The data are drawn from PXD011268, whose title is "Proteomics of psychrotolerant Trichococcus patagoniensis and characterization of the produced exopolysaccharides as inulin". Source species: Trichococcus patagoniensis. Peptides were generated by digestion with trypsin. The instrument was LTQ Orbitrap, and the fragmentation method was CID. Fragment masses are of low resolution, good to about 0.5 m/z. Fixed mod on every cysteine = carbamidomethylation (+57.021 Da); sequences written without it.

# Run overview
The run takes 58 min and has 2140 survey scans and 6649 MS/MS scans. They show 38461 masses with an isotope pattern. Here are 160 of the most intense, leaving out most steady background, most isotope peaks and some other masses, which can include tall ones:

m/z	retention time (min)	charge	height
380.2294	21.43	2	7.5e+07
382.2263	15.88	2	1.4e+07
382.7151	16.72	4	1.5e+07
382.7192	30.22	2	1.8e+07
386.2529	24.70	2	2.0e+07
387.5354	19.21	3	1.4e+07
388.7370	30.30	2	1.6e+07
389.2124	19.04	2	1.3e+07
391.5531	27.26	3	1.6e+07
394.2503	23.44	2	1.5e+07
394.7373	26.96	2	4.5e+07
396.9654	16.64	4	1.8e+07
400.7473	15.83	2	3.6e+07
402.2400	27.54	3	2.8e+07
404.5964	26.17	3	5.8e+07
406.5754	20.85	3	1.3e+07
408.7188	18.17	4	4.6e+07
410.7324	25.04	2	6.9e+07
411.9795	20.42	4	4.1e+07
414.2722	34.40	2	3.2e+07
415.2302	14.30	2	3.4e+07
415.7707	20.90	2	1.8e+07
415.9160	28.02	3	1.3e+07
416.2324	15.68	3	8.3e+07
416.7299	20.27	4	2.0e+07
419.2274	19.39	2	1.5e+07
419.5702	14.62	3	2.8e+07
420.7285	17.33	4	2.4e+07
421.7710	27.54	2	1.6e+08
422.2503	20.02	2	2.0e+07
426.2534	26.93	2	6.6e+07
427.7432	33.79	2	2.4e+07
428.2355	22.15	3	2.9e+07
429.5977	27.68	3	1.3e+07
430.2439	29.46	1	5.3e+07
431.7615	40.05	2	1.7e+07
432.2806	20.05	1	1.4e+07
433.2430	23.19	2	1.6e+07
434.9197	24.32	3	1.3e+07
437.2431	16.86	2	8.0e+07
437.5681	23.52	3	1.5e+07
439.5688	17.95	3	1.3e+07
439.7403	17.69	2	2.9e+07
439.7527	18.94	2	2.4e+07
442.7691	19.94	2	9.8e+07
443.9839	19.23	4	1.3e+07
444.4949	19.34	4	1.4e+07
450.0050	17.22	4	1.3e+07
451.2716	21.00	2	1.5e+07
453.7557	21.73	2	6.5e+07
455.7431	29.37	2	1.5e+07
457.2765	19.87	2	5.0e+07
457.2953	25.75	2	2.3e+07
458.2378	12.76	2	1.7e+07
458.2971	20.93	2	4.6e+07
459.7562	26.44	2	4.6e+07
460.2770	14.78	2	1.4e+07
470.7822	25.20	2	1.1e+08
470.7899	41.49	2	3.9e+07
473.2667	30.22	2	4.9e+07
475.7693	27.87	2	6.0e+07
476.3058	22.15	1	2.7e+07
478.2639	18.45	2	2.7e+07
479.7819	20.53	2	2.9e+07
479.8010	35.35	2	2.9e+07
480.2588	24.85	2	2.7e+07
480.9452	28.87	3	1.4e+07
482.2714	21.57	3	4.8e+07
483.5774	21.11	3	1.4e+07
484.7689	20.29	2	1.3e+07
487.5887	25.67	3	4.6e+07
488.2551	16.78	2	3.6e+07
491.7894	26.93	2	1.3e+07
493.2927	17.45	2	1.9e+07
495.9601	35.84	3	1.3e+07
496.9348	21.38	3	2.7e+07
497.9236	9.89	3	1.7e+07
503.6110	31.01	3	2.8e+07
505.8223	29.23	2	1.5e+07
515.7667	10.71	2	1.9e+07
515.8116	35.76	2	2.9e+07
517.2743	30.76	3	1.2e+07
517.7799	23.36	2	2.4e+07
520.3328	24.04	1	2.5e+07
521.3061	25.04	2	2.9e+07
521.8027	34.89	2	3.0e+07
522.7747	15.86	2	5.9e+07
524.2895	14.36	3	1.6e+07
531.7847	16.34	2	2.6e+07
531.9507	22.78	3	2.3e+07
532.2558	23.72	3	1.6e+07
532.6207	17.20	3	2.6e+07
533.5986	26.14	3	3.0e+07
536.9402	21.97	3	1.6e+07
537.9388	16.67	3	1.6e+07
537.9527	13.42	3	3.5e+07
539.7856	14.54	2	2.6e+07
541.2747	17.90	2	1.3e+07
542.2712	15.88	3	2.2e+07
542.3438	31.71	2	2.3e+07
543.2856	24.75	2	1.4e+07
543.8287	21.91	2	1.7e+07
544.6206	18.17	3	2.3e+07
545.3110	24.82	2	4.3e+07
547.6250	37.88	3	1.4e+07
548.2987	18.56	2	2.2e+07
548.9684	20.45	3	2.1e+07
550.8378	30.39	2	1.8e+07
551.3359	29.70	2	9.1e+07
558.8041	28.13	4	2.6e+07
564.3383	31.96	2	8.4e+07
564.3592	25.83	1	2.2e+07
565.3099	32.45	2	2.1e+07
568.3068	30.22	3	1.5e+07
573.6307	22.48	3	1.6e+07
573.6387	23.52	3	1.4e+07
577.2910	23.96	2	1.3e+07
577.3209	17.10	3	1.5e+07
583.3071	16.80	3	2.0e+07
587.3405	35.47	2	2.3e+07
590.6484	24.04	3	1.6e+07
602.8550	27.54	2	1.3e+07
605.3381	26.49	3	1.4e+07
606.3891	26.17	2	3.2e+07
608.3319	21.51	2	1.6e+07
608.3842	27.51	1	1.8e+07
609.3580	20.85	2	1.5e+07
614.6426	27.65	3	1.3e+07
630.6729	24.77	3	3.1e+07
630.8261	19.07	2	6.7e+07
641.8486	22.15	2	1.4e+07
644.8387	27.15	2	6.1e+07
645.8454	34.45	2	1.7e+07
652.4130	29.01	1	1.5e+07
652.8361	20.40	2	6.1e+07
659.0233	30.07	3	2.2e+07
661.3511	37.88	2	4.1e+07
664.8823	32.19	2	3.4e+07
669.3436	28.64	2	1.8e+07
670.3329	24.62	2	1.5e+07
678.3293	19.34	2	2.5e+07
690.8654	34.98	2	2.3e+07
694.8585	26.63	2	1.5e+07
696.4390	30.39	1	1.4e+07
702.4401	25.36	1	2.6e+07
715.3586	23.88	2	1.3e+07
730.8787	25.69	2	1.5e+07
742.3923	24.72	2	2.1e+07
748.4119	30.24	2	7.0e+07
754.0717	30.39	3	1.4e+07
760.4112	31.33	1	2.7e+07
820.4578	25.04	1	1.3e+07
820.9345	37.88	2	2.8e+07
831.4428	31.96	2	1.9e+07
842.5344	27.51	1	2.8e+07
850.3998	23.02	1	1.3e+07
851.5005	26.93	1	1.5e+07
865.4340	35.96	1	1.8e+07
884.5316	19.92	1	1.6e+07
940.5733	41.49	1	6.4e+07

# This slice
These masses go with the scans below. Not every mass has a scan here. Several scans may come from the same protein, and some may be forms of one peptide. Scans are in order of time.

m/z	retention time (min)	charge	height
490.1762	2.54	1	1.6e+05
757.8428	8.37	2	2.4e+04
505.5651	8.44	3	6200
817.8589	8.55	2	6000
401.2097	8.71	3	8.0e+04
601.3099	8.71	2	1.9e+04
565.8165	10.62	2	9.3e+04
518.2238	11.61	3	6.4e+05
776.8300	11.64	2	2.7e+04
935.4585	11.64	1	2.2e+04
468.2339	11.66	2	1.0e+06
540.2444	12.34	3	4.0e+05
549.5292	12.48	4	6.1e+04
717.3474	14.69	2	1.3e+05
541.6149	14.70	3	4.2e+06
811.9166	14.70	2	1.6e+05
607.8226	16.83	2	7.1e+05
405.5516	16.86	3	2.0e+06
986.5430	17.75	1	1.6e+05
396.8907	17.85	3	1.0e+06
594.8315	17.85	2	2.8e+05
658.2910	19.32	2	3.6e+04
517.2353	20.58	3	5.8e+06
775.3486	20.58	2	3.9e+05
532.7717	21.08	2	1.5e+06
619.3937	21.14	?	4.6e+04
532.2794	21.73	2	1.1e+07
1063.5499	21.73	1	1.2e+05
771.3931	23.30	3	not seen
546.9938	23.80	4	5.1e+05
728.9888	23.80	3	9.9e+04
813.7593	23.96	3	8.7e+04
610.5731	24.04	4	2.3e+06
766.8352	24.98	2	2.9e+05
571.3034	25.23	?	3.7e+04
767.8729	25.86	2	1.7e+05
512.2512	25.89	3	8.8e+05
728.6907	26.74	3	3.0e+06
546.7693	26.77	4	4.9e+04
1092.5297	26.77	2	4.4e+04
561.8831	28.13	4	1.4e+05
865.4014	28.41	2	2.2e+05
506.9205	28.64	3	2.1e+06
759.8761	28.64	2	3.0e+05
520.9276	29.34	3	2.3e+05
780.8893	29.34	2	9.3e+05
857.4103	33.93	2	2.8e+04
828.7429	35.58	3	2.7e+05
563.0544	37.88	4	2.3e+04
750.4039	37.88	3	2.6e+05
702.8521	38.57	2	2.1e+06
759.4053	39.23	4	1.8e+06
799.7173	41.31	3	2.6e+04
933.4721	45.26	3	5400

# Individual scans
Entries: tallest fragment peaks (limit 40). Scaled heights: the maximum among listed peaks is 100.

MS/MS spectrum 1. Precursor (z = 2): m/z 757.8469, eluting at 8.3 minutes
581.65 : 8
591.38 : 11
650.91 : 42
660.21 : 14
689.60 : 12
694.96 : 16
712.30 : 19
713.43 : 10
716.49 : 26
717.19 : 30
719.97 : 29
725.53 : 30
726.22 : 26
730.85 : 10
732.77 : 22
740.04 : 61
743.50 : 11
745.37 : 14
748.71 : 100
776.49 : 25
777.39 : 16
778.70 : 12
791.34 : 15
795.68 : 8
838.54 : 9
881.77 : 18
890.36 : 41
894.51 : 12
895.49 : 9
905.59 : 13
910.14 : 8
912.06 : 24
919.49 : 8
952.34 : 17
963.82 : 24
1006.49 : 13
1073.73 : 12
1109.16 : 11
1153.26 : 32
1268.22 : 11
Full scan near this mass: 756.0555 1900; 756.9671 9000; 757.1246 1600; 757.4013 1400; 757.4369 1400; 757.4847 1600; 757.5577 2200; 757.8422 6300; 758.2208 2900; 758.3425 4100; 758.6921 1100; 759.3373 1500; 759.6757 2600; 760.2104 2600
Suggested sequence: LTM(ox)M(ox)SQAEANSATK [near certain, 99%]
Peak annotations: 591.38: y6 | 791.34: y8 | 919.49: y9 | 1006.49: y10 | 1153.26: y11 | 650.91: y12++ | 1109.16: b10 | 748.71: precursor-H2O++

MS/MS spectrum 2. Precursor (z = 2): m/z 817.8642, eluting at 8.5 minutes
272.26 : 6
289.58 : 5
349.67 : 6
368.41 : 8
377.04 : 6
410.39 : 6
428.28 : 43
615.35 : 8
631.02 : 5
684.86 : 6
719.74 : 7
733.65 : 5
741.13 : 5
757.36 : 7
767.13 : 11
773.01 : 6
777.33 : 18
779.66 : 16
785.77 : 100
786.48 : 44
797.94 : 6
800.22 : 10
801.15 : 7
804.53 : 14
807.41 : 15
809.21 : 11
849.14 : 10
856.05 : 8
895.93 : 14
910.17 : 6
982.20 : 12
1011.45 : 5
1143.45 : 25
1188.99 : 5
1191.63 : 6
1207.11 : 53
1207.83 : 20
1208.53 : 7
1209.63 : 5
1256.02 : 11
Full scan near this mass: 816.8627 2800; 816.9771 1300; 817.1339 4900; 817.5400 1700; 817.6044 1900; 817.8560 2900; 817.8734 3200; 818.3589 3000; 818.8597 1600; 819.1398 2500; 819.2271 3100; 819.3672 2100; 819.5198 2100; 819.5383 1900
Suggested sequence: LGGM(ox)SNSGEGGEDPRR [toss-up, 60%]
Peak annotations: 428.28: y3 | 786.48: y7 | 631.02: y12++ | 849.14: b9 | 410.39: y3-H2O | 809.21: precursor-H2O++

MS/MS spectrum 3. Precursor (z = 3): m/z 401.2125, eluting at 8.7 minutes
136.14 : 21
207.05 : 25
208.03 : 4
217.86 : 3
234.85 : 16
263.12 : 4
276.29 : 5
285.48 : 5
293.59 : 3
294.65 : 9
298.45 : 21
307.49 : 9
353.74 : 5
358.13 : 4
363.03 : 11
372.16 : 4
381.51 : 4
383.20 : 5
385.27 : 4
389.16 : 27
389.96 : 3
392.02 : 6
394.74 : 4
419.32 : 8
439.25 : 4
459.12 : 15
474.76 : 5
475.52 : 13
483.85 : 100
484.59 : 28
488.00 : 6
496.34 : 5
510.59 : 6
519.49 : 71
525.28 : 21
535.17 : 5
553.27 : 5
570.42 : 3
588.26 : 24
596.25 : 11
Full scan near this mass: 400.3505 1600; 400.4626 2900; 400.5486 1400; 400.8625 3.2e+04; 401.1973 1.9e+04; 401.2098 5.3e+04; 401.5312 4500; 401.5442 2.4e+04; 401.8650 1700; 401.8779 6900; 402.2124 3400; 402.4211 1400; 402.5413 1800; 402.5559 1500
Suggested sequence: ERQEAEAQIK [very likely, 90%]
Peak annotations: 588.26: y5 | 294.65: y5++ | 394.74: y7++ | 307.49: b5++ | 372.16: b6++ | 525.28: b4-H2O | 596.25: b5-H2O | 519.49: b9-H2O++ | 459.12: y4 or y8++

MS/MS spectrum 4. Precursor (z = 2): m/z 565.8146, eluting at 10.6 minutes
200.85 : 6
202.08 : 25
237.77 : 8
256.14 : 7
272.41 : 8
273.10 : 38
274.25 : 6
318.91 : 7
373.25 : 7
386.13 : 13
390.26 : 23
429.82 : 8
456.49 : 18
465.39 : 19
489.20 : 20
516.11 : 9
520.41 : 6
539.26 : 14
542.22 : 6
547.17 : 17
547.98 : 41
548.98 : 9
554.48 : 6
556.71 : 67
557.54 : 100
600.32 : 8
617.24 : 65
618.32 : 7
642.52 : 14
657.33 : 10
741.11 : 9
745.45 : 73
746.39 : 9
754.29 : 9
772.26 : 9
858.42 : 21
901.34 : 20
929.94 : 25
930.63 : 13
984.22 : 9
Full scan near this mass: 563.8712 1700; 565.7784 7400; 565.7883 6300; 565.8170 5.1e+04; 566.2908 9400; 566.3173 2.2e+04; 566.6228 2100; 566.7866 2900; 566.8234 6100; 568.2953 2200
Suggested sequence: NSAIKQVASGR [near certain, 99%]
Peak annotations: 318.91: y3 | 390.26: y4 | 489.20: y5 | 617.24: y6 | 745.45: y7 | 858.42: y8 | 429.82: y8++ | 465.39: y9++ | 202.08: b2 | 273.10: b3 | 386.13: b4 | 642.52: b6 | 600.32: y6-NH3 | 456.49: y9-H2O++ | 256.14: b3-NH3 | 556.71: precursor-H2O++ | 618.32: y6 13C | 746.39: y7 13C

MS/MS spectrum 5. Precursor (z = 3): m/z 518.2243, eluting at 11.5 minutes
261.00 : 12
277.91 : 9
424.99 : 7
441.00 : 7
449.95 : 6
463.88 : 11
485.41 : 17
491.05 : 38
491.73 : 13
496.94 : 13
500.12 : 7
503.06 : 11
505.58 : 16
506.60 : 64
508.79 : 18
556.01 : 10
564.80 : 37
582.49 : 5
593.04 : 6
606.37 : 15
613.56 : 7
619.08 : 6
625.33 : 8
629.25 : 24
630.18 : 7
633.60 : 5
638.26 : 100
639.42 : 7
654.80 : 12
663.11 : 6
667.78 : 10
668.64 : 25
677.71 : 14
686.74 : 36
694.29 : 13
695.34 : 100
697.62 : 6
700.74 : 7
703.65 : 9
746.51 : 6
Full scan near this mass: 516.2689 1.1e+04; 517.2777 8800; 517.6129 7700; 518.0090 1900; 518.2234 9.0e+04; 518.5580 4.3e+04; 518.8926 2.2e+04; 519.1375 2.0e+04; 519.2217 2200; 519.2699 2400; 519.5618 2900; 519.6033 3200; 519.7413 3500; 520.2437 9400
Suggested sequence: YNM(ox)TEQDHELEK [near certain, 99%]
Peak annotations: 564.80: y9++ | 638.26: y10++ | 695.34: y11++ | 424.99: b3 | 703.65: b11++ | 261.00: b2-NH3

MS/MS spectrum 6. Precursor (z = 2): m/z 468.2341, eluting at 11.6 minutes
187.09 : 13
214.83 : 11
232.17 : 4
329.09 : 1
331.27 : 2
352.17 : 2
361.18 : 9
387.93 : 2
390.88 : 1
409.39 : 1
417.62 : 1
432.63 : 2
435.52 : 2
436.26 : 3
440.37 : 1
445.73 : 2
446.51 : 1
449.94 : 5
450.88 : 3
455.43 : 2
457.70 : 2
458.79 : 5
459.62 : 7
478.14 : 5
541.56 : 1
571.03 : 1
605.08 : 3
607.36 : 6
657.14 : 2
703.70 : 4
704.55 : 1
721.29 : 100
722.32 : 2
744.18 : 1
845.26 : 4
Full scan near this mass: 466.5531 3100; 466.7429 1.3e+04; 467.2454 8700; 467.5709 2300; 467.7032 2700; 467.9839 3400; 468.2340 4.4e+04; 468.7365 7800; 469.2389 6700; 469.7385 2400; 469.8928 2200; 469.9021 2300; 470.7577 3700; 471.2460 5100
Suggested sequence: TINEM(ox)VGR [near certain, 99%]
Peak annotations: 232.17: y2 | 331.27: y3 | 478.14: y4 | 607.36: y5 | 721.29: y6 | 361.18: y6++ | 605.08: b5 | 352.17: y6-H2O++ | 187.09: a2 | 214.83: b2 or y2-NH3 | 722.32: y6 13C

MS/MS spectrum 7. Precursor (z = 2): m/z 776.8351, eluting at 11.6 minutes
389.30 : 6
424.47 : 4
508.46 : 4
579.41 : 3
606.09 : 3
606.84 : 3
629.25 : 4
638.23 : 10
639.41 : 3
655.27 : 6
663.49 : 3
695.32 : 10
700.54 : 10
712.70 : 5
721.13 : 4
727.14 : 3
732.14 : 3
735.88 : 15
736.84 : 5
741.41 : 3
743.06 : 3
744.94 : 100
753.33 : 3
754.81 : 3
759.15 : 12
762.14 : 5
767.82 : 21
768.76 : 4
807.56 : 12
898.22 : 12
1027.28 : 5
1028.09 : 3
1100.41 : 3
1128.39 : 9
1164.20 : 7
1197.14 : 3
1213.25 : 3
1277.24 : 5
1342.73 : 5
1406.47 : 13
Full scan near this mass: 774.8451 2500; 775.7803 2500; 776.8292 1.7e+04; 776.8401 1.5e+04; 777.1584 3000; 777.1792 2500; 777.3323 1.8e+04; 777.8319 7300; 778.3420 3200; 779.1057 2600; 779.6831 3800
Suggested sequence: YNM(ox)TEQDHELEK [near certain, 99%]
Peak annotations: 389.30: y3 | 1027.28: y8 | 1128.39: y9 | 695.32: y11++ | 1164.20: b9 | 1277.24: b10 | 1406.47: b11 | 753.33: y6-NH3 | 898.22: b7 or y7 | 767.82: precursor-H2O++ | 1028.09: y8 13C

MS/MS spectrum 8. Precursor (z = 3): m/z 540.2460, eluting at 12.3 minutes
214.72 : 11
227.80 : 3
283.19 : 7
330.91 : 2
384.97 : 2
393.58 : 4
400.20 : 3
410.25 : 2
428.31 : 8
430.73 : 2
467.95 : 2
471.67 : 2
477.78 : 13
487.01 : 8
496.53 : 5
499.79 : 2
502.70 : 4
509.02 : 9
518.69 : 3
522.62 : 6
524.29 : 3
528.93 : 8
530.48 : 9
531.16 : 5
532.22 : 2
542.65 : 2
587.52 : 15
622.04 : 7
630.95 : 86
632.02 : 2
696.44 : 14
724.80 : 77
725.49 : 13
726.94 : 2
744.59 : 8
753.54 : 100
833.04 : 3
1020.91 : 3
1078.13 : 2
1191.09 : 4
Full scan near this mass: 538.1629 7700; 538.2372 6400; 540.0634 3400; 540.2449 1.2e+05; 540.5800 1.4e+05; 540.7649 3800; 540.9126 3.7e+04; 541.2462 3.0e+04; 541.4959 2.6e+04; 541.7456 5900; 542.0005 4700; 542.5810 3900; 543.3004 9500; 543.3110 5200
Suggested sequence: LGGMSNSGEGGEDPRR [near certain, 99%]
Peak annotations: 428.31: y3 | 214.72: y3++ | 487.01: y9++ | 530.48: y10++ | 630.95: y12++ | 696.44: y13++ | 724.80: y14++ | 753.54: y15++ | 502.70: y15+++ | 410.25: y3-H2O | 477.78: y9-H2O++ or y14-H2O+++ | 587.52: y11++ or b13-H2O++

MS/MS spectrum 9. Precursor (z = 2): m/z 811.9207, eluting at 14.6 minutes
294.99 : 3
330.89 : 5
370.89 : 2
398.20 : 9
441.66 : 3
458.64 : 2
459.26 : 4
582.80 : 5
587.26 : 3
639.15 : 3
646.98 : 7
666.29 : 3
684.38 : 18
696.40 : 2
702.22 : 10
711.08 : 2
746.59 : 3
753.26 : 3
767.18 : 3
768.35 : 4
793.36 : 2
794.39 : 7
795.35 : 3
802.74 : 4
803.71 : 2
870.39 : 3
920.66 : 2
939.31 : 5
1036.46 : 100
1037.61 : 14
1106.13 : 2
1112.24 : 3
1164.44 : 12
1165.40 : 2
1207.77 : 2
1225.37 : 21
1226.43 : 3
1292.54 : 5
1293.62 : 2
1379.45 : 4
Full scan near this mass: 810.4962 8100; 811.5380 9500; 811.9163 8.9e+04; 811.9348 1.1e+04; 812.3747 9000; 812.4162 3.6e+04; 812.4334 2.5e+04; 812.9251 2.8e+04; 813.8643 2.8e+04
Suggested sequence: MAQGAKPGEGGQLPGPK [near certain, 99%]
Peak annotations: 398.20: y4 | 639.15: y6 | 696.40: y7 | 753.26: y8 | 441.66: y9++ | 939.31: y10 | 1036.46: y11 | 1164.44: y12 | 582.80: y12++ | 1292.54: y14 | 646.98: y14++ | 330.89: b3 | 459.26: b5 | 587.26: b6 | 684.38: b7 | 870.39: b9 | 1112.24: b12 | 1225.37: b13 | 1379.45: b15 | 370.89: b4-NH3 | 666.29: b7-H2O | 702.22: y15-H2O++ or y15-NH3++ | 802.74: precursor-H2O++ | 1037.61: y11 13C | 1165.40: y12 13C | 1226.43: b13 13C | 1293.62: y14 13C

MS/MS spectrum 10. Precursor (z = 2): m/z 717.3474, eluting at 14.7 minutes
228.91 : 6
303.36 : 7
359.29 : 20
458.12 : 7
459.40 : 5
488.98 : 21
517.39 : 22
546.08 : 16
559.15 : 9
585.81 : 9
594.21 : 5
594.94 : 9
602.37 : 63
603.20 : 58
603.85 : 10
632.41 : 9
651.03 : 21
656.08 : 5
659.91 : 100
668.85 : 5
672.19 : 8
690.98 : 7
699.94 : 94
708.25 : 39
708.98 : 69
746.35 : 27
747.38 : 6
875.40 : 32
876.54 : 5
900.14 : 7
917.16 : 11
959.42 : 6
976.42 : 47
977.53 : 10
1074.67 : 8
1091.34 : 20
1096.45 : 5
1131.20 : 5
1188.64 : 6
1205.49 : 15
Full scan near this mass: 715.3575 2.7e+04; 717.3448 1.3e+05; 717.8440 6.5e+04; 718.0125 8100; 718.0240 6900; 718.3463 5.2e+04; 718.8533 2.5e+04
Suggested sequence: DLNDTENDTIKR [near certain, 99%]
Peak annotations: 517.39: y4 | 632.41: y5 | 746.35: y6 | 875.40: y7 | 976.42: y8 | 488.98: y8++ | 1091.34: y9 | 546.08: y9++ | 1205.49: y10 | 659.91: y11++ | 228.91: b2 | 458.12: b4 | 559.15: b5 | 917.16: b8 | 959.42: y8-NH3 | 594.21: y10-H2O++ | 651.03: y11-H2O++ | 900.14: b8-NH3 | 708.25: precursor-H2O++ | 747.38: y6 13C | 876.54: y7 13C | 977.53: y8 13C

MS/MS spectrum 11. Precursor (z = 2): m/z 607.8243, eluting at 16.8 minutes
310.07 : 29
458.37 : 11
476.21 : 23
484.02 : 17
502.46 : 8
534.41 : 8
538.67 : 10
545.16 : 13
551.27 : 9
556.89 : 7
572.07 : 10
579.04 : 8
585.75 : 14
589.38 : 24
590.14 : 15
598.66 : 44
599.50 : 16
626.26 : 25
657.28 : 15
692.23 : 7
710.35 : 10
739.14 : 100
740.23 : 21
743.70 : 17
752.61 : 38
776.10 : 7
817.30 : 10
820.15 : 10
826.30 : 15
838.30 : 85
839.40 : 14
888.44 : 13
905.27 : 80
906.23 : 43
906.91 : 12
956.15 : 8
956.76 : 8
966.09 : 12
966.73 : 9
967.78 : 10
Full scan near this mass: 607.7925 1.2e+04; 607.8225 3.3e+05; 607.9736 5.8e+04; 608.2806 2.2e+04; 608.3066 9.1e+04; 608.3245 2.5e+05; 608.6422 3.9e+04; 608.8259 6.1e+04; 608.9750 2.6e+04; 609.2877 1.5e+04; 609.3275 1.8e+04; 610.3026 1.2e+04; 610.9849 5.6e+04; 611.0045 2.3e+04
Suggested sequence: FTKVISNDYK [near certain, 99%]
Peak annotations: 310.07: y2 | 626.26: y5 | 739.14: y6 | 838.30: y7 | 534.41: y9++ | 476.21: b4 | 589.38: b5 | 905.27: b8 | 888.44: b8-NH3 | 598.66: precursor-H2O++ | 740.23: y6 13C | 839.40: y7 13C | 906.23: b8 13C

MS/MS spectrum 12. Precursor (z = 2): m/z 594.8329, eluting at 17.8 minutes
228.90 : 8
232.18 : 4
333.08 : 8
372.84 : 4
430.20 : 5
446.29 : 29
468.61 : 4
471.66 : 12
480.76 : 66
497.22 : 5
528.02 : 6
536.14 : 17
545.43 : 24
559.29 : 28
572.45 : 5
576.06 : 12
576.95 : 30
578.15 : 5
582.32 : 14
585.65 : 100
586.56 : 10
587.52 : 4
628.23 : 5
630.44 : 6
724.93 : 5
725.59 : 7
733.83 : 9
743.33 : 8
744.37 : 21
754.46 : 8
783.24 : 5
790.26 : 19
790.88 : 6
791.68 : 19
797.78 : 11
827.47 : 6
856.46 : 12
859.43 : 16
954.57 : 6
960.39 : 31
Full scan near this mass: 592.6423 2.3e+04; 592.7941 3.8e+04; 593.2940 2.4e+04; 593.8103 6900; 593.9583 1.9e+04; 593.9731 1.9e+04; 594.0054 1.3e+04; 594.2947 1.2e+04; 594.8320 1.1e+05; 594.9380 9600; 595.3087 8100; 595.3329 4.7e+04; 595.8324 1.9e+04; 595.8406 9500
Suggested sequence: VETDGKLLTGR [near certain, 99%]
Peak annotations: 232.18: y2 | 333.08: y3 | 446.29: y4 | 559.29: y5 | 744.37: y7 | 372.84: y7++ | 859.43: y8 | 430.20: y8++ | 960.39: y9 | 480.76: y9++ | 545.43: y10++ | 743.33: b7 | 856.46: b8 | 585.65: precursor-H2O++

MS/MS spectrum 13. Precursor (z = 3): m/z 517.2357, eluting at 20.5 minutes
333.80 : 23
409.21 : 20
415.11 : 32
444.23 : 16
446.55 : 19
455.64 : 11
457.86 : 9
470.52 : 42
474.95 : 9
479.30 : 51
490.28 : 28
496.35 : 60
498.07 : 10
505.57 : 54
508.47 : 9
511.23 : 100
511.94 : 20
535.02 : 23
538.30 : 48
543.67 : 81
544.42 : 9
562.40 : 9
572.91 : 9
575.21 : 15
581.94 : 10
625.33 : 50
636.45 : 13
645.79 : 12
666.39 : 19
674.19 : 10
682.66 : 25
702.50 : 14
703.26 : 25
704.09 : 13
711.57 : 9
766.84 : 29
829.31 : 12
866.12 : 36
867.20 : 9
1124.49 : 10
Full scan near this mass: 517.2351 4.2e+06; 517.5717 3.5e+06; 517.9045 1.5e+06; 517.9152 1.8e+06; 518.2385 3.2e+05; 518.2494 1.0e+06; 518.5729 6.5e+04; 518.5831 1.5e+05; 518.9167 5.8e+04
Suggested sequence: QGDYEQYKEFSR [near certain, 99%]
Peak annotations: 409.21: y3 | 538.30: y4 | 666.39: y5 | 333.80: y5++ | 829.31: y6 | 415.11: y6++ | 479.30: y7++ | 543.67: y8++ | 625.33: y9++ | 682.66: y10++ | 455.64: y10+++ | 711.57: y11++ | 474.95: y11+++ | 535.02: y8-H2O++ | 702.50: y11-H2O++ | 575.21: b5-H2O | 562.40: b9-H2O++ | 511.23: precursor-H2O+++

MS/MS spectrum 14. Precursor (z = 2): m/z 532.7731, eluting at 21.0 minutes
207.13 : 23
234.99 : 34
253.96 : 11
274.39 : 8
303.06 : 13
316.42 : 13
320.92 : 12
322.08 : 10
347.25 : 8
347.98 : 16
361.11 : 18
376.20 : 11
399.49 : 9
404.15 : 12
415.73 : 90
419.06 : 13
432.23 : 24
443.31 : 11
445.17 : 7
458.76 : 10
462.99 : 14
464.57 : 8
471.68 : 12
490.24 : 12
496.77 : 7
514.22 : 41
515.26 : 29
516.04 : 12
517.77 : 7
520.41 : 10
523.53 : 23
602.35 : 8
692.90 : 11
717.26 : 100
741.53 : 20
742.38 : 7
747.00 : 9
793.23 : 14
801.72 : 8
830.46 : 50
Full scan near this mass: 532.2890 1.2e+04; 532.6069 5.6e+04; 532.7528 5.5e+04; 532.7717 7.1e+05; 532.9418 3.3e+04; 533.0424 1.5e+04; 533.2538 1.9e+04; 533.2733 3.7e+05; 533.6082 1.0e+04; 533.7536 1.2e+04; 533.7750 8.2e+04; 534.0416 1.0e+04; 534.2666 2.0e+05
Suggested sequence: AYIN(deam)GIAGER [near certain, 99%]
Peak annotations: 361.11: y3 | 432.23: y4 | 602.35: y6 | 717.26: y7 | 830.46: y8 | 415.73: y8++ | 234.99: b2 | 347.98: b3 | 462.99: b4 | 445.17: b4-H2O | 207.13: a2 | 523.53: precursor-H2O++

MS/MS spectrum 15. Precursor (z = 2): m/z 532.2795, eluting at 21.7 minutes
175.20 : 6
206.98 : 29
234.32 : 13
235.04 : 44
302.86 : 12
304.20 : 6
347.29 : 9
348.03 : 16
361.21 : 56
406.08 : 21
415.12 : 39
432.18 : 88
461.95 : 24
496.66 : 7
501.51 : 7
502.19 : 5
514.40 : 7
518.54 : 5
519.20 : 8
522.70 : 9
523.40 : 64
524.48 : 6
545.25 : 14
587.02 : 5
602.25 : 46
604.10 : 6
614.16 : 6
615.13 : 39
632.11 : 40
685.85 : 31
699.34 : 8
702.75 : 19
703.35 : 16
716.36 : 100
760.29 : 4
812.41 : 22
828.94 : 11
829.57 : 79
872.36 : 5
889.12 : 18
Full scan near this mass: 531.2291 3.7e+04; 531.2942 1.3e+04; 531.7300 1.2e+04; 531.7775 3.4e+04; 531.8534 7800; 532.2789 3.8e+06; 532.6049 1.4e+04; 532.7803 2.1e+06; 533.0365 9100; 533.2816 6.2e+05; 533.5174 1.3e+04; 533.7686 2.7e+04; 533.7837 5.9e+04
Compared with scan 14, this peptide measures about 0.99 Da lighter. Recurring here: that scan's b2, b3, y3, y4 and y6.
Suggested sequence: AYINGIAGER [near certain, 99%]
Peak annotations: 175.20: y1 | 304.20: y2 | 361.21: y3 | 432.18: y4 | 545.25: y5 | 602.25: y6 | 716.36: y7 | 829.57: y8 | 496.66: y9++ | 235.04: b2 | 348.03: b3 | 461.95: b4 | 519.20: b5 | 632.11: b6 | 703.35: b7 | 760.29: b8 | 699.34: y7-NH3 | 812.41: y8-NH3 | 502.19: b5-NH3 | 614.16: b6-H2O | 872.36: b9-NH3 | 206.98: a2 | 415.12: y8++ or y4-NH3 | 523.40: precursor-H2O++

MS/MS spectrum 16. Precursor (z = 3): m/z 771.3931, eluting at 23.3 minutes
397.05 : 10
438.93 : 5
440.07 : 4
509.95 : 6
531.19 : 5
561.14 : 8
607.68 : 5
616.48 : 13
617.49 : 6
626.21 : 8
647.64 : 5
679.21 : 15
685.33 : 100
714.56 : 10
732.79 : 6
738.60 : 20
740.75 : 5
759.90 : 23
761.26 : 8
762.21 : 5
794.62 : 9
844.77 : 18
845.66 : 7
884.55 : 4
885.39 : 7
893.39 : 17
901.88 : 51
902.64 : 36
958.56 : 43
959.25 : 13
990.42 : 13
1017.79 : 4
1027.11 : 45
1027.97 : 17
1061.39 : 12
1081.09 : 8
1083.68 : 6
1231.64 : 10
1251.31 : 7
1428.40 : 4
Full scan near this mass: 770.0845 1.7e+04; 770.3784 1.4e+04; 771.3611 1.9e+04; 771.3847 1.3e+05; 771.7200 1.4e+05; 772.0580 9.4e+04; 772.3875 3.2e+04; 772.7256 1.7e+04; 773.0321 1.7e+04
Suggested sequence: VCHLNTCPVGIATQDETLRK [near certain, 99%]
Peak annotations: 761.26: y6 | 990.42: y8 | 1061.39: y9 | 531.19: y9++ | 1231.64: y11 | 616.48: y11++ | 714.56: y13++ | 794.62: y14++ | 844.77: y15++ | 901.88: y16++ | 958.56: y17++ | 1027.11: y18++ | 685.33: y18+++ | 738.60: y19+++ | 397.05: b3 | 509.95: b4 | 885.39: b7 | 1251.31: b11 | 626.21: b11++ | 1083.68: b19++ | 561.14: b10-NH3++ or b10-H2O++ | 893.39: y16-NH3++ or y16-H2O++

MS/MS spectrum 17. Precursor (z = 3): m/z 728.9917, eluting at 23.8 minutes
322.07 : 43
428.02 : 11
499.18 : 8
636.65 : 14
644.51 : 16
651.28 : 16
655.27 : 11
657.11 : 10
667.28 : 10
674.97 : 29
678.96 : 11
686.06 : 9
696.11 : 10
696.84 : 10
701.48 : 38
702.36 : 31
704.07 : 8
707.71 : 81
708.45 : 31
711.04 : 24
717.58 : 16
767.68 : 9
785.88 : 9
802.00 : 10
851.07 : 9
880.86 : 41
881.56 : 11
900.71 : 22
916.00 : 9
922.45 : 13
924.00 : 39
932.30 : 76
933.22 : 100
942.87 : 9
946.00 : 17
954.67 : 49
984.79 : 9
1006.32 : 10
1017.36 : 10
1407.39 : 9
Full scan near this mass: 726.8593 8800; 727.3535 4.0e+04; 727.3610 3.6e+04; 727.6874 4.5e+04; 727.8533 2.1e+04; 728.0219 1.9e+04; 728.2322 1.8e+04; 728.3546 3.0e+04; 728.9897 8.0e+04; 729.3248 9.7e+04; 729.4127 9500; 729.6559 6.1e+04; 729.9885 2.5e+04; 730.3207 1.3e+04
Compared with scan 5, this peptide measures about 632.30 Da heavier. The peaks in common include scan 5's b11++. Moved by the same mass, divided by the ion's charge: that scan's y9++ to 880.86 (y14++ here), y10++ to 954.67 (y15++ here).
Suggested sequence: YNM(ox)TEQDHELEKTLDM(ox)R [near certain, 99%]
Peak annotations: 322.07: y2 | 651.28: y5 | 644.51: y10++ | 701.48: y11++ | 880.86: y14++ | 954.67: y15++ | 636.65: y15+++ | 674.97: y16+++ | 655.27: b5 | 704.07: b11++ | 767.68: b12++ | 932.30: b15++ | 1006.32: b16++ | 1017.36: b8-H2O

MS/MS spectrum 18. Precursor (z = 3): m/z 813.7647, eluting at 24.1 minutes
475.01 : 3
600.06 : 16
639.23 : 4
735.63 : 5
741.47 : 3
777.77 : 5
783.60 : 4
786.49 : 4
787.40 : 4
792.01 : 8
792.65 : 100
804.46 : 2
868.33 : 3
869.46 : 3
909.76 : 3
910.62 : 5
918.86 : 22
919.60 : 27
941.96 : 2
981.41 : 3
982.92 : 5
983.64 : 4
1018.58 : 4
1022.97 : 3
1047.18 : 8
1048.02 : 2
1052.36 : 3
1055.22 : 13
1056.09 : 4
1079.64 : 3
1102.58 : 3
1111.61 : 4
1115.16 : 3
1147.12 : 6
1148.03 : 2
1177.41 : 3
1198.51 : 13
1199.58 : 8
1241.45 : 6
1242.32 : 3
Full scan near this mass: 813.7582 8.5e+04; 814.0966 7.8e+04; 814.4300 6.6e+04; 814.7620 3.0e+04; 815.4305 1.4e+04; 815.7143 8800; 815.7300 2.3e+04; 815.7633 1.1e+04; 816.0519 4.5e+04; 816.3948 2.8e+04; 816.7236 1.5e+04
Suggested sequence: M(ox)AQGAKPGEGGQLPGPKVYPEIAK [very likely, 90%]
Peak annotations: 1198.51: y11 | 600.06: y11++ | 918.86: y18++ | 1018.58: y20++ | 1047.18: y21++ | 1241.45: b13 | 941.96: b19++ | 1055.22: b21++ | 868.33: b9-H2O | 869.46: b9-NH3 | 1199.58: y11 13C | 1242.32: b13 13C

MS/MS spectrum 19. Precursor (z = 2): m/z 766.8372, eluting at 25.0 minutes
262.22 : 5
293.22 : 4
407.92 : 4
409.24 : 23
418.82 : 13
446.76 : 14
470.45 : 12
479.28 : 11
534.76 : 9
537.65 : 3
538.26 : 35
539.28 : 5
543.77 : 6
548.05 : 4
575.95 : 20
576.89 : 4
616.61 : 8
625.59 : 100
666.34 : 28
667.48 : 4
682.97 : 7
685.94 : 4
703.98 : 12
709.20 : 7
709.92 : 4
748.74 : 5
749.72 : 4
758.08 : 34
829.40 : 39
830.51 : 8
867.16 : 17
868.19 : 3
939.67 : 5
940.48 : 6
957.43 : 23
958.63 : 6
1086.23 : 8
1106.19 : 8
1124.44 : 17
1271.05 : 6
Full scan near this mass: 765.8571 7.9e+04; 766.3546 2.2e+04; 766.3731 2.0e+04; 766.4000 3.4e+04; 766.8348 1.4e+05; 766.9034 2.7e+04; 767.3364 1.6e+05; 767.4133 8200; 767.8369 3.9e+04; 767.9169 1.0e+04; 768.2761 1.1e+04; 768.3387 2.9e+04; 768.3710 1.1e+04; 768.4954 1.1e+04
Relative to scan 13, the neutral mass is about 17.03 Da lighter. Recurring here: scan 13's y3, y4, y5, y6, y7++, y8++, y9++ and y10++.
Suggested sequence: (pyro)-QGDYEQYKEFSR [near certain, 99%]
Peak annotations: 262.22: y2 | 409.24: y3 | 538.26: y4 | 666.34: y5 | 829.40: y6 | 957.43: y7 | 479.28: y7++ | 1086.23: y8 | 543.77: y8++ | 625.59: y9++ | 682.97: y10++ | 446.76: b4 | 575.95: b5 | 703.98: b6 | 867.16: b7 | 1124.44: b9 | 940.48: y7-NH3 | 534.76: y8-H2O++ | 1106.19: b9-H2O | 548.05: a5 | 758.08: precursor-H2O++ | 539.28: y4 13C | 576.89: b5 13C | 667.48: y5 13C | 830.51: y6 13C | 868.19: b7 13C

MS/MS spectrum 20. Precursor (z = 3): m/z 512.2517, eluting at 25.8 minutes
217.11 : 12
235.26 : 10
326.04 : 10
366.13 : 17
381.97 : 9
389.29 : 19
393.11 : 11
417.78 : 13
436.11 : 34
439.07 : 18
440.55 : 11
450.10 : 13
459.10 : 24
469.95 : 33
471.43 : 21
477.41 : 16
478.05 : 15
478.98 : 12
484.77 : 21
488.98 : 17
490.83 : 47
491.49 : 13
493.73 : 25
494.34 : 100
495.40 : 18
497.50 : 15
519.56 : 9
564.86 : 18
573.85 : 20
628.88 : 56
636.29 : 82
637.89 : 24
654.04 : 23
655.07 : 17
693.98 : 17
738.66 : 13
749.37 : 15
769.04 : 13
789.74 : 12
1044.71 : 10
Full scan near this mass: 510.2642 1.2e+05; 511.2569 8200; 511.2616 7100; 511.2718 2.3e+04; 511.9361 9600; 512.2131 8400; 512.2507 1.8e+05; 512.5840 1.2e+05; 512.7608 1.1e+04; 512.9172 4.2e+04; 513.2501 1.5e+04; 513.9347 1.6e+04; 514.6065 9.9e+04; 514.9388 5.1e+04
Suggested sequence: M(ox)LQEHMIFTGSPK [near certain, 99%]
Peak annotations: 488.98: y5 | 636.29: y6 | 749.37: y7 | 440.55: y8++ | 573.85: y10++ | 389.29: b3 | 450.10: b7++ | 628.88: y11-H2O++

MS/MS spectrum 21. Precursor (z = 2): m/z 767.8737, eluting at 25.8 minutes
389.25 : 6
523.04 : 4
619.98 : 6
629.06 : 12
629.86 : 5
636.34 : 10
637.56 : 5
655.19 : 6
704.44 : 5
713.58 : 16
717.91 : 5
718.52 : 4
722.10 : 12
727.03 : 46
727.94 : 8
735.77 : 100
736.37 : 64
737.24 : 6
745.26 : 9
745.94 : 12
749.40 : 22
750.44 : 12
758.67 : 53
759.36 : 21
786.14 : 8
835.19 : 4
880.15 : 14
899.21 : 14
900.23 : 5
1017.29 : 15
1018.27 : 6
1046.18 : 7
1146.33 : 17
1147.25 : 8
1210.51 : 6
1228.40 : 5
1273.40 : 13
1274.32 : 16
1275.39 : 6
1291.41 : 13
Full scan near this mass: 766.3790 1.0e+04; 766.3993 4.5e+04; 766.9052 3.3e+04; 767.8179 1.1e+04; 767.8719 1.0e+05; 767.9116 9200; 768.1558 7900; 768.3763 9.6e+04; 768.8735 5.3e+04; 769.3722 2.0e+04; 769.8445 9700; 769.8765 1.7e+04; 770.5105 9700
Suggested sequence: M(ox)LQEHMIFTGSPK [near certain, 99%]
Peak annotations: 636.34: y6 | 749.40: y7 | 880.15: y8 | 1017.29: y9 | 1146.33: y10 | 655.19: b5 | 786.14: b6 | 899.21: b7 | 1046.18: b8 | 1291.41: b11 | 1273.40: b11-H2O | 1274.32: y11 or b11-NH3 | 758.67: precursor-H2O++ | 750.44: y7 13C | 900.23: b7 13C

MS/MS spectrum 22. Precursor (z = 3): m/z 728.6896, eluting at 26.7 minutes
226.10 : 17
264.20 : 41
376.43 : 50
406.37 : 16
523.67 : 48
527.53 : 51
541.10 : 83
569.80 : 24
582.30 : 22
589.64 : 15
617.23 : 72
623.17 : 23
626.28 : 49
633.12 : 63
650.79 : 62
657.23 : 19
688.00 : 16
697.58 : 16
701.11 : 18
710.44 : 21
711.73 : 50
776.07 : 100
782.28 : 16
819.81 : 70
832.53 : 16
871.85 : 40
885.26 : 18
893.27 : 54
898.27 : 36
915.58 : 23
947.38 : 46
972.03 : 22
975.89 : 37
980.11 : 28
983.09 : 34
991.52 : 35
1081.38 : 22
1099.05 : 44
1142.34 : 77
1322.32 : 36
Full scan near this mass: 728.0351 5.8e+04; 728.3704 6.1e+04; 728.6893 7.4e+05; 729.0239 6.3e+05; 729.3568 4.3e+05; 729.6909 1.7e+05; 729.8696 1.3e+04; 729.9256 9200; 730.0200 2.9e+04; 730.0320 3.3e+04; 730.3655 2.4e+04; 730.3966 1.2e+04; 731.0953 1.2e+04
Against scan 16, this peptide measures about 128.11 Da lighter. Shared peaks include scan 16's b7 and b11++. Moved by the same mass, divided by the ion's charge: that scan's y6 to 633.12 (y5 here), y13++ to 650.79 (y12++ here).
Suggested sequence: VCHLNTCPVGIATQDETLR [very likely, 90%]
Peak annotations: 633.12: y5 | 523.67: y9++ | 650.79: y12++ | 885.26: b7 | 1081.38: b9 | 541.10: b9++ | 569.80: b10++ | 626.28: b11++ | 898.27: b16++ | 915.58: y8-H2O

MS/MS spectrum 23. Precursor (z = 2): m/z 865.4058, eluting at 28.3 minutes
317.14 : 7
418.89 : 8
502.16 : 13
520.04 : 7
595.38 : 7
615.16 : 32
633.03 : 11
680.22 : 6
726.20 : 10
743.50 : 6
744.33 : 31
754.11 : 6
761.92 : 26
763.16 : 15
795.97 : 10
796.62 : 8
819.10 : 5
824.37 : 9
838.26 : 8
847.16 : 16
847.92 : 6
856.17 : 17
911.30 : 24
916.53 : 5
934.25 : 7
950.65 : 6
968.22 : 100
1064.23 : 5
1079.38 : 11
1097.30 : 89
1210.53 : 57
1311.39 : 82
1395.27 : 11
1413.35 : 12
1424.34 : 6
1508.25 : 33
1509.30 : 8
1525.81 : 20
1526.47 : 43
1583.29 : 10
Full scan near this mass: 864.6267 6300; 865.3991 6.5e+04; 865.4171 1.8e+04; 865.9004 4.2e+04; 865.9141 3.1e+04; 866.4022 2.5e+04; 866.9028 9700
Suggested sequence: GM(ox)TLTLEGDSNDYIGK [near certain, 99%]
Peak annotations: 317.14: y3 | 595.38: y5 | 795.97: y7 | 911.30: y8 | 968.22: y9 | 1097.30: y10 | 1210.53: y11 | 1311.39: y12 | 1424.34: y13 | 1525.81: y14 | 418.89: b4 | 520.04: b5 | 633.03: b6 | 761.92: b7 | 819.10: b8 | 934.25: b9 | 1413.35: b13 | 1526.47: b14 | 1583.29: b15 | 1079.38: y10-H2O | 754.11: y14-H2O++ | 502.16: b5-H2O | 615.16: b6-H2O | 744.33: b7-H2O | 1395.27: b13-H2O | 856.17: precursor-H2O++

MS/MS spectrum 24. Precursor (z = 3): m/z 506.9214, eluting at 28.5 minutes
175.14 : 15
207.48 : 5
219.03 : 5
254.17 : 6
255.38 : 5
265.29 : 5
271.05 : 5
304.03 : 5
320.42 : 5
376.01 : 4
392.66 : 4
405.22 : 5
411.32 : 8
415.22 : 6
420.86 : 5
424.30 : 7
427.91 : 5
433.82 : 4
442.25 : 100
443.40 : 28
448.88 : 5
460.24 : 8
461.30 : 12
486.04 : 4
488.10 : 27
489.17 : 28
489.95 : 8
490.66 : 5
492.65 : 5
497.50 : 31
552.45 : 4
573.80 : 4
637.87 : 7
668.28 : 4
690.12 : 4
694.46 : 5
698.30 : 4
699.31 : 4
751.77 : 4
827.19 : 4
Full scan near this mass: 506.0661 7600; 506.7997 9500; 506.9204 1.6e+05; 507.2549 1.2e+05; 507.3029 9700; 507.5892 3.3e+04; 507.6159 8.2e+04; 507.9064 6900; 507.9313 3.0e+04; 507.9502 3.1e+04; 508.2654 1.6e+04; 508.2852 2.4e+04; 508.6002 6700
Relative to scan 20, the neutral mass is about 15.99 Da lighter. Shared peaks include that scan's y5 and y10++. Shifted by that mass, divided by the ion's charge: scan 20's b7++ to 442.25.
Suggested sequence: MLQEHMIFTGSPK [very likely, 95%]
Peak annotations: 489.17: y5 | 573.80: y10++ | 637.87: y11++ | 694.46: y12++ | 442.25: b7++

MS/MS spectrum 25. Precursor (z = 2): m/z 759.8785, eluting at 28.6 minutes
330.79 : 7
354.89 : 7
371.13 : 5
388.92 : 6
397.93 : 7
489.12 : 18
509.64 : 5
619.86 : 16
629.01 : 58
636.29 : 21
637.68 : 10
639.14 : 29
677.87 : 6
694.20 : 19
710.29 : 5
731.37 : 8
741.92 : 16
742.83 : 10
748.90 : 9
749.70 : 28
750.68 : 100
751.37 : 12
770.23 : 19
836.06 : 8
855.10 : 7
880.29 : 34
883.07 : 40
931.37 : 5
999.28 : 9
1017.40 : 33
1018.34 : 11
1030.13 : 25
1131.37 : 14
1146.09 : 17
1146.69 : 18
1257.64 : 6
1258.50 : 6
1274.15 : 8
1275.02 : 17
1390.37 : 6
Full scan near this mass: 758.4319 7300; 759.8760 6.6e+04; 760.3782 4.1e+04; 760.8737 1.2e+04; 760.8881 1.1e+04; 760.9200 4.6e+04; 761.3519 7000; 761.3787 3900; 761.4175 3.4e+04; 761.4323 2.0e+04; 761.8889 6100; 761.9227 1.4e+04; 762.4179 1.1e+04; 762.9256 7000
The same neutral mass as scan 24, at another charge and at about the same time. Shared peaks include that scan's y5, y11++ and y12++.
Suggested sequence: MLQEHMIFTGSPK [near certain, 99%]
Peak annotations: 489.12: y5 | 636.29: y6 | 880.29: y8 | 1017.40: y9 | 509.64: y9++ | 1146.69: y10 | 637.68: y11++ | 694.20: y12++ | 639.14: b5 | 770.23: b6 | 883.07: b7 | 1030.13: b8 | 1131.37: b9 | 371.13: y4-NH3 | 731.37: y7-H2O | 999.28: y9-H2O | 354.89: b3-H2O | 1258.50: b11-NH3 | 629.01: y11-H2O++ or b11-H2O++ | 750.68: precursor-H2O++ | 1018.34: y9 13C

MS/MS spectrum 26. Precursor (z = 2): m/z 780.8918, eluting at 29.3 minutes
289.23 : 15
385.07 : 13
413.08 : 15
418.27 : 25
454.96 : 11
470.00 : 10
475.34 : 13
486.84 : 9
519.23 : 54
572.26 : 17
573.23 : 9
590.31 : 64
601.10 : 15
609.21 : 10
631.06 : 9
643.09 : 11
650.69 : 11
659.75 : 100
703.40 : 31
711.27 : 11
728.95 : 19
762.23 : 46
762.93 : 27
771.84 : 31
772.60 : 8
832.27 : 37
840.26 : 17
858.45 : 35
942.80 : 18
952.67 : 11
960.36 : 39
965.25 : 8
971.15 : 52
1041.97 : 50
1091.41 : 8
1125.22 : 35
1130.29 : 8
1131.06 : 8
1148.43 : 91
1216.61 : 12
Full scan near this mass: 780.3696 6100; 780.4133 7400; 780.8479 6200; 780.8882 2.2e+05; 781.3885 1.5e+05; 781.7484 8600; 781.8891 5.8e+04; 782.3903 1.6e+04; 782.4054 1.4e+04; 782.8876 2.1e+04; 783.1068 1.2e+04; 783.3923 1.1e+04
Suggested sequence: IEGIGMQEIATENR [near certain, 99%]
Peak annotations: 289.23: y2 | 418.27: y3 | 519.23: y4 | 590.31: y5 | 703.40: y6 | 832.27: y7 | 960.36: y8 | 1091.41: y9 | 1148.43: y10 | 659.75: y12++ | 413.08: b4 | 470.00: b5 | 601.10: b6 | 858.45: b8 | 971.15: b9 | 572.26: y5-H2O | 1130.29: y10-H2O | 650.69: y12-H2O++ | 711.27: b7-H2O | 840.26: b8-H2O | 385.07: a4 | 771.84: precursor-H2O++

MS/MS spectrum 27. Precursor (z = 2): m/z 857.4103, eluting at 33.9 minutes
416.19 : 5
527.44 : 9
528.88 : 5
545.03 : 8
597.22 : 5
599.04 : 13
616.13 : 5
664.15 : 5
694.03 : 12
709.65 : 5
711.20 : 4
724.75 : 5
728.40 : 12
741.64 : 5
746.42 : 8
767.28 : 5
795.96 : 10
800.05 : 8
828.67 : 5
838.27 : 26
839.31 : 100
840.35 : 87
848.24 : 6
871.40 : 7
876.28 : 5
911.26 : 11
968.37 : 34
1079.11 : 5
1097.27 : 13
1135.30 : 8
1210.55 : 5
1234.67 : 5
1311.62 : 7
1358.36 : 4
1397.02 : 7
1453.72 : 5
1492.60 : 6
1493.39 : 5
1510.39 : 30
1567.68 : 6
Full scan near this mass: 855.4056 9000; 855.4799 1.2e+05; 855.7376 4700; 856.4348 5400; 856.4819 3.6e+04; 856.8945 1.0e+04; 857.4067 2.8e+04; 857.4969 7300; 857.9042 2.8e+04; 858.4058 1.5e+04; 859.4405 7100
Relative to scan 23, this peptide measures about 15.99 Da lighter. The peaks in common include that scan's y7, y8, y9, y10, y11 and y12. Moved by the same mass: that scan's b7 to 746.42, b14 to 1510.39, b15 to 1567.68.
Suggested sequence: GMTLTLEGDSNDYIGK [near certain, 99%]
Peak annotations: 795.96: y7 | 911.26: y8 | 968.37: y9 | 1097.27: y10 | 1210.55: y11 | 1311.62: y12 | 746.42: b7 | 1234.67: b12 | 1510.39: b14 | 1567.68: b15 | 599.04: b6-H2O | 728.40: b7-H2O | 1492.60: b14-H2O | 848.24: precursor-H2O++

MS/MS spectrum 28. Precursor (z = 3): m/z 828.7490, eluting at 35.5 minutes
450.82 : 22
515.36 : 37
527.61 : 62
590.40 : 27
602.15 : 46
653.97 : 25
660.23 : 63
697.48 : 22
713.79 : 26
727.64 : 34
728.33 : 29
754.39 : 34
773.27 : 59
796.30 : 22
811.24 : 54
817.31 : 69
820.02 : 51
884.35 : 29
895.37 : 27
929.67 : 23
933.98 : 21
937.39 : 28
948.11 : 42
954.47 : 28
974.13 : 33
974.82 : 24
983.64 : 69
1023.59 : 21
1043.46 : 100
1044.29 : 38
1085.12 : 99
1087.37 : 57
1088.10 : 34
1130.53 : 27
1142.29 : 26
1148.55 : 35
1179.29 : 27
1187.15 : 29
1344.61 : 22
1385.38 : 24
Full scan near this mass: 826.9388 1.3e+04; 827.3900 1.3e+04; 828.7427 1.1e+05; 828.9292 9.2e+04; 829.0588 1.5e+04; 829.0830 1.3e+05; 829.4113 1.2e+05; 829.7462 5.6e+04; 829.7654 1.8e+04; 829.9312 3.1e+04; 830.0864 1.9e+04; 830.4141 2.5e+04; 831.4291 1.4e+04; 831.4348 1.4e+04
Compared with scan 26, the neutral mass is about 923.46 Da heavier. Shared peaks include that scan's y5, y10 and y12++.
Suggested sequence: YFTGTPTRIEGIGMQEIATENR [very likely, 90%]
Peak annotations: 590.40: y5 | 1148.55: y10 | 660.23: y12++ | 1087.37: y20++ | 697.48: b13++ | 948.11: b17++ | 983.64: b18++ | 1130.53: y10-H2O

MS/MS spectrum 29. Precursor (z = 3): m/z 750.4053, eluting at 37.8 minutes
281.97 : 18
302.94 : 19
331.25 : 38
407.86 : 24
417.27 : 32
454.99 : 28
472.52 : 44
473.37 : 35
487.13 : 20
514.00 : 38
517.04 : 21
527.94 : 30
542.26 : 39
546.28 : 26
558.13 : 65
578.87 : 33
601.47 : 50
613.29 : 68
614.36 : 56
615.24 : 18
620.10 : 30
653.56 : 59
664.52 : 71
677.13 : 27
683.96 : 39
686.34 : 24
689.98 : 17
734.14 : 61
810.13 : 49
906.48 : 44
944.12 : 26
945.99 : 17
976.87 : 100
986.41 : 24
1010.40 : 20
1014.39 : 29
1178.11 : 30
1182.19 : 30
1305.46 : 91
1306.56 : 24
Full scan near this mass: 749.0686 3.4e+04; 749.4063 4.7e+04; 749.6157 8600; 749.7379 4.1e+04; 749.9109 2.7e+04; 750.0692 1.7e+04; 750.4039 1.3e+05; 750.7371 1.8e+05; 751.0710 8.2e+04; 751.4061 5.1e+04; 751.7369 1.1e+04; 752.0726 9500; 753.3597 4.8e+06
Suggested sequence: AKTVDLSSVLYQPYAAPNVGR [very likely, 90%]
Peak annotations: 331.25: y3 | 542.26: y5 | 613.29: y6 | 1014.39: b10 | 653.56: b12++ | 810.13: b15-H2O++ | 487.13: a5

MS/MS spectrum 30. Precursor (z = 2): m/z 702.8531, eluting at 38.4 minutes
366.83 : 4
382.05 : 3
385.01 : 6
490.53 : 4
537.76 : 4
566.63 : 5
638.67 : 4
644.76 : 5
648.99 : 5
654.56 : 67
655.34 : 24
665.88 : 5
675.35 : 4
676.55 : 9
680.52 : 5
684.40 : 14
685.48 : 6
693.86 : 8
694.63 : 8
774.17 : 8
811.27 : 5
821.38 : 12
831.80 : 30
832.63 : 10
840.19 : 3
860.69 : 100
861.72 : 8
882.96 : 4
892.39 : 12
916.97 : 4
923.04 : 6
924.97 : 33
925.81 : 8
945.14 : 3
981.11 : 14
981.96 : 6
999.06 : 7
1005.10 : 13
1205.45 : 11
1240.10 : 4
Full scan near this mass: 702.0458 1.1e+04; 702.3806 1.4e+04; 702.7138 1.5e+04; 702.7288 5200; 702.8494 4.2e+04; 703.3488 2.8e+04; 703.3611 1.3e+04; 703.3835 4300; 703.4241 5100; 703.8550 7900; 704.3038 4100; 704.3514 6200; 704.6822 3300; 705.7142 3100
Suggested sequence: AQSILANWDQMK [very likely, 90%]
Peak annotations: 821.38: y6 | 892.39: y7 | 1005.10: y8 | 1205.45: y10 | 382.05: b4-H2O | 693.86: precursor-H2O++ | 694.63: precursor-NH3++

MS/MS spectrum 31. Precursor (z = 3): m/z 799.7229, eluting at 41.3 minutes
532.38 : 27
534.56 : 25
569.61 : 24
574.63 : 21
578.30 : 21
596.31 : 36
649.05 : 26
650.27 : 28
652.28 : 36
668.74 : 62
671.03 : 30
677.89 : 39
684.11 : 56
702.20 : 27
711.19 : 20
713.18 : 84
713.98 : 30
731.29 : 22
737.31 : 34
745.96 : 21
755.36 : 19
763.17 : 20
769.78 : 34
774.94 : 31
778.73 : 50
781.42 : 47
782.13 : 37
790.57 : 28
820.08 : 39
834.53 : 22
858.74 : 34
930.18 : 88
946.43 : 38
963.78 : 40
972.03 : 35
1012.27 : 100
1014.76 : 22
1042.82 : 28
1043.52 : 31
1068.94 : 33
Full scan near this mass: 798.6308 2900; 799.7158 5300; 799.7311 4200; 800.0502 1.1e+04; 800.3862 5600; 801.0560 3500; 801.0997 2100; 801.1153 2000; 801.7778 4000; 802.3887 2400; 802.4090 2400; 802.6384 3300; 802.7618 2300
Suggested sequence: no confident match

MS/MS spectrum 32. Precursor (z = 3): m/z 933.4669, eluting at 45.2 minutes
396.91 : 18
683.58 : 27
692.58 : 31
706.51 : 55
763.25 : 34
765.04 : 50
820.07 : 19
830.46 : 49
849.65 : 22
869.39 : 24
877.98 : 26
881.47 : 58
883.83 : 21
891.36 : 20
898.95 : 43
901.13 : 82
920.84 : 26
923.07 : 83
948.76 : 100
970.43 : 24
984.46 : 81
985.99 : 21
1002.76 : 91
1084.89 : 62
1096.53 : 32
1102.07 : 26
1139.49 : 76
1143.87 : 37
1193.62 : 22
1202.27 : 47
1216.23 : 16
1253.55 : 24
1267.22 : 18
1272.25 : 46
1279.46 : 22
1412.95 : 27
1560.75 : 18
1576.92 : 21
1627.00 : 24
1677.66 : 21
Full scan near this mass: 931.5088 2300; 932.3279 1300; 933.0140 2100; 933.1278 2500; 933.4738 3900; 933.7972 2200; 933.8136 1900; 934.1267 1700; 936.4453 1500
Suggested sequence: VPNEATFAPEENIITGNVAFYGATSGK isolated at M+1 [very likely, 90%]
Peak annotations: 683.58: y7 | 1143.87: y22++ | 1412.95: b13 | 763.25: b14++ | 1627.00: b15 | 948.76: b18++ | 1139.49: b21++ | 830.46: y8 or b8 | 984.46: y19++ or b19++

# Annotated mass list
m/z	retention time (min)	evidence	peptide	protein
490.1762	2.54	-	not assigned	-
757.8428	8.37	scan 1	LTM(ox)M(ox)SQAEANSATK	yidC
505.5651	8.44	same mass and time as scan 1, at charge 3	LTM(ox)M(ox)SQAEANSATK	yidC
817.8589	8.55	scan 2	LGGM(ox)SNSGEGGEDPRR (uncertain)	Glutamate synthase (NADH) large subunit (A0A2T5IMV9), if the peptide is right
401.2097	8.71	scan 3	ERQEAEAQIK	yidC
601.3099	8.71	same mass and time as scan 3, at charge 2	ERQEAEAQIK	yidC
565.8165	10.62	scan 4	NSAIKQVASGR	Glutamate synthase (NADH) large subunit (A0A2T5IMV9)
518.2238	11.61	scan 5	YNM(ox)TEQDHELEK	Glutamate synthase (NADH) large subunit (A0A2T5IMV9)
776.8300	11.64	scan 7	YNM(ox)TEQDHELEK	Glutamate synthase (NADH) large subunit (A0A2T5IMV9)
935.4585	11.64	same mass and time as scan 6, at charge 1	TINEM(ox)VGR	Glutamate synthase (NADH) large subunit (A0A2T5IMV9)
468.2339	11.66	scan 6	TINEM(ox)VGR	Glutamate synthase (NADH) large subunit (A0A2T5IMV9)
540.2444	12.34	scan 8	LGGMSNSGEGGEDPRR	Glutamate synthase (NADH) large subunit (A0A2T5IMV9)
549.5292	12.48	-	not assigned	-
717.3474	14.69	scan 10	DLNDTENDTIKR	Glutamate synthase (NADH) large subunit (A0A2T5IMV9)
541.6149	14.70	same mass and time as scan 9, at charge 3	MAQGAKPGEGGQLPGPK	Glutamate synthase (NADH) large subunit (A0A2T5IMV9)
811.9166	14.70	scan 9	MAQGAKPGEGGQLPGPK	Glutamate synthase (NADH) large subunit (A0A2T5IMV9)
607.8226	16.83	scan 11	FTKVISNDYK	Glutamate synthase (NADH) large subunit (A0A2T5IMV9)
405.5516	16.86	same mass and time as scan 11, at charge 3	FTKVISNDYK	Glutamate synthase (NADH) large subunit (A0A2T5IMV9)
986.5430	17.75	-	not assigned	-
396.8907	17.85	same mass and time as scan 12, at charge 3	VETDGKLLTGR	Glutamate synthase (NADH) large subunit (A0A2T5IMV9)
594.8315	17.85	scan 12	VETDGKLLTGR	Glutamate synthase (NADH) large subunit (A0A2T5IMV9)
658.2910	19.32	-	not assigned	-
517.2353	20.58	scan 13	QGDYEQYKEFSR	Glutamate synthase (NADH) large subunit (A0A2T5IMV9)
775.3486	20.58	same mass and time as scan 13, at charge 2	QGDYEQYKEFSR	Glutamate synthase (NADH) large subunit (A0A2T5IMV9)
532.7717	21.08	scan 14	AYIN(deam)GIAGER	Glutamate synthase (NADH) large subunit (A0A2T5IMV9)
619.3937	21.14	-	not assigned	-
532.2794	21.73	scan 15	AYINGIAGER	Glutamate synthase (NADH) large subunit (A0A2T5IMV9)
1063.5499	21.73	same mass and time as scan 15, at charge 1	AYINGIAGER	Glutamate synthase (NADH) large subunit (A0A2T5IMV9)
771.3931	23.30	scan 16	VCHLNTCPVGIATQDETLRK	Glutamate synthase (NADH) large subunit (A0A2T5IMV9)
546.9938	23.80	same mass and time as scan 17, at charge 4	YNM(ox)TEQDHELEKTLDM(ox)R	Glutamate synthase (NADH) large subunit (A0A2T5IMV9)
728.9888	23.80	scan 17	YNM(ox)TEQDHELEKTLDM(ox)R	Glutamate synthase (NADH) large subunit (A0A2T5IMV9)
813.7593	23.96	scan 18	M(ox)AQGAKPGEGGQLPGPKVYPEIAK	Glutamate synthase (NADH) large subunit (A0A2T5IMV9)
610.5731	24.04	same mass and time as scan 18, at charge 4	M(ox)AQGAKPGEGGQLPGPKVYPEIAK	Glutamate synthase (NADH) large subunit (A0A2T5IMV9)
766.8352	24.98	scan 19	(pyro)-QGDYEQYKEFSR	Glutamate synthase (NADH) large subunit (A0A2T5IMV9)
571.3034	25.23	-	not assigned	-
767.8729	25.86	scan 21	M(ox)LQEHMIFTGSPK	Glutamate synthase (NADH) large subunit (A0A2T5IMV9)
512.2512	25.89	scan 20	M(ox)LQEHMIFTGSPK	Glutamate synthase (NADH) large subunit (A0A2T5IMV9)
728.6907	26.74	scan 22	VCHLNTCPVGIATQDETLR	Glutamate synthase (NADH) large subunit (A0A2T5IMV9)
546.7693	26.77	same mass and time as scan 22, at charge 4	VCHLNTCPVGIATQDETLR	Glutamate synthase (NADH) large subunit (A0A2T5IMV9)
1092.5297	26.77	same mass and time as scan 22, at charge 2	VCHLNTCPVGIATQDETLR	Glutamate synthase (NADH) large subunit (A0A2T5IMV9)
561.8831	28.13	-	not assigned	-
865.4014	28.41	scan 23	GM(ox)TLTLEGDSNDYIGK	Glutamate synthase (NADH) large subunit (A0A2T5IMV9)
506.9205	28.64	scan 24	MLQEHMIFTGSPK	Glutamate synthase (NADH) large subunit (A0A2T5IMV9)
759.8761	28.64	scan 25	MLQEHMIFTGSPK	Glutamate synthase (NADH) large subunit (A0A2T5IMV9)
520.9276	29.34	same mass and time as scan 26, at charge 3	IEGIGMQEIATENR	Glutamate synthase (NADH) large subunit (A0A2T5IMV9)
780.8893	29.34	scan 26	IEGIGMQEIATENR	Glutamate synthase (NADH) large subunit (A0A2T5IMV9)
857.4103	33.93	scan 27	GMTLTLEGDSNDYIGK	Glutamate synthase (NADH) large subunit (A0A2T5IMV9)
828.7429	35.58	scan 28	YFTGTPTRIEGIGMQEIATENR	Glutamate synthase (NADH) large subunit (A0A2T5IMV9)
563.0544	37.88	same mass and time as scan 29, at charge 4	AKTVDLSSVLYQPYAAPNVGR	Glutamate synthase (NADH) large subunit (A0A2T5IMV9)
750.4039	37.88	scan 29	AKTVDLSSVLYQPYAAPNVGR	Glutamate synthase (NADH) large subunit (A0A2T5IMV9)
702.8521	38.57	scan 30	AQSILANWDQMK	Glutamate synthase (NADH) large subunit (A0A2T5IMV9)
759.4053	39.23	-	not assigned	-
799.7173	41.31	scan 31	not assigned	-
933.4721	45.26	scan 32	VPNEATFAPEENIITGNVAFYGATSGK isolated at M+1	Glutamate synthase (NADH) large subunit (A0A2T5IMV9)

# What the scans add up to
- Scans 1 and 3: 2 peptides of Membrane protein insertase YidC (yidC, A0A2T5IIH7). These scans cover residues 188-201 and 249-258 of its 276 residues.
- Scans 4, 5, 6, 7, 8, 9, 10, 11, 12, 13, 14, 15, 16, 17, 18, 19, 20, 21, 22, 23, 24, 25, 26, 27, 28, 29, 30 and 32: 21 peptides of Glutamate synthase (NADH) large subunit (C8U37_10539, A0A2T5IMV9). These scans cover residues 761-782, 830-841, 906-921, 932-942, 960-983, 1095-1105, 1135-1154, 1185-1192, 1207-1244, 1314-1329, 1340-1376, 1443-1479 and 1482-1491 of its 1525 residues. Scan 2 may belong here too.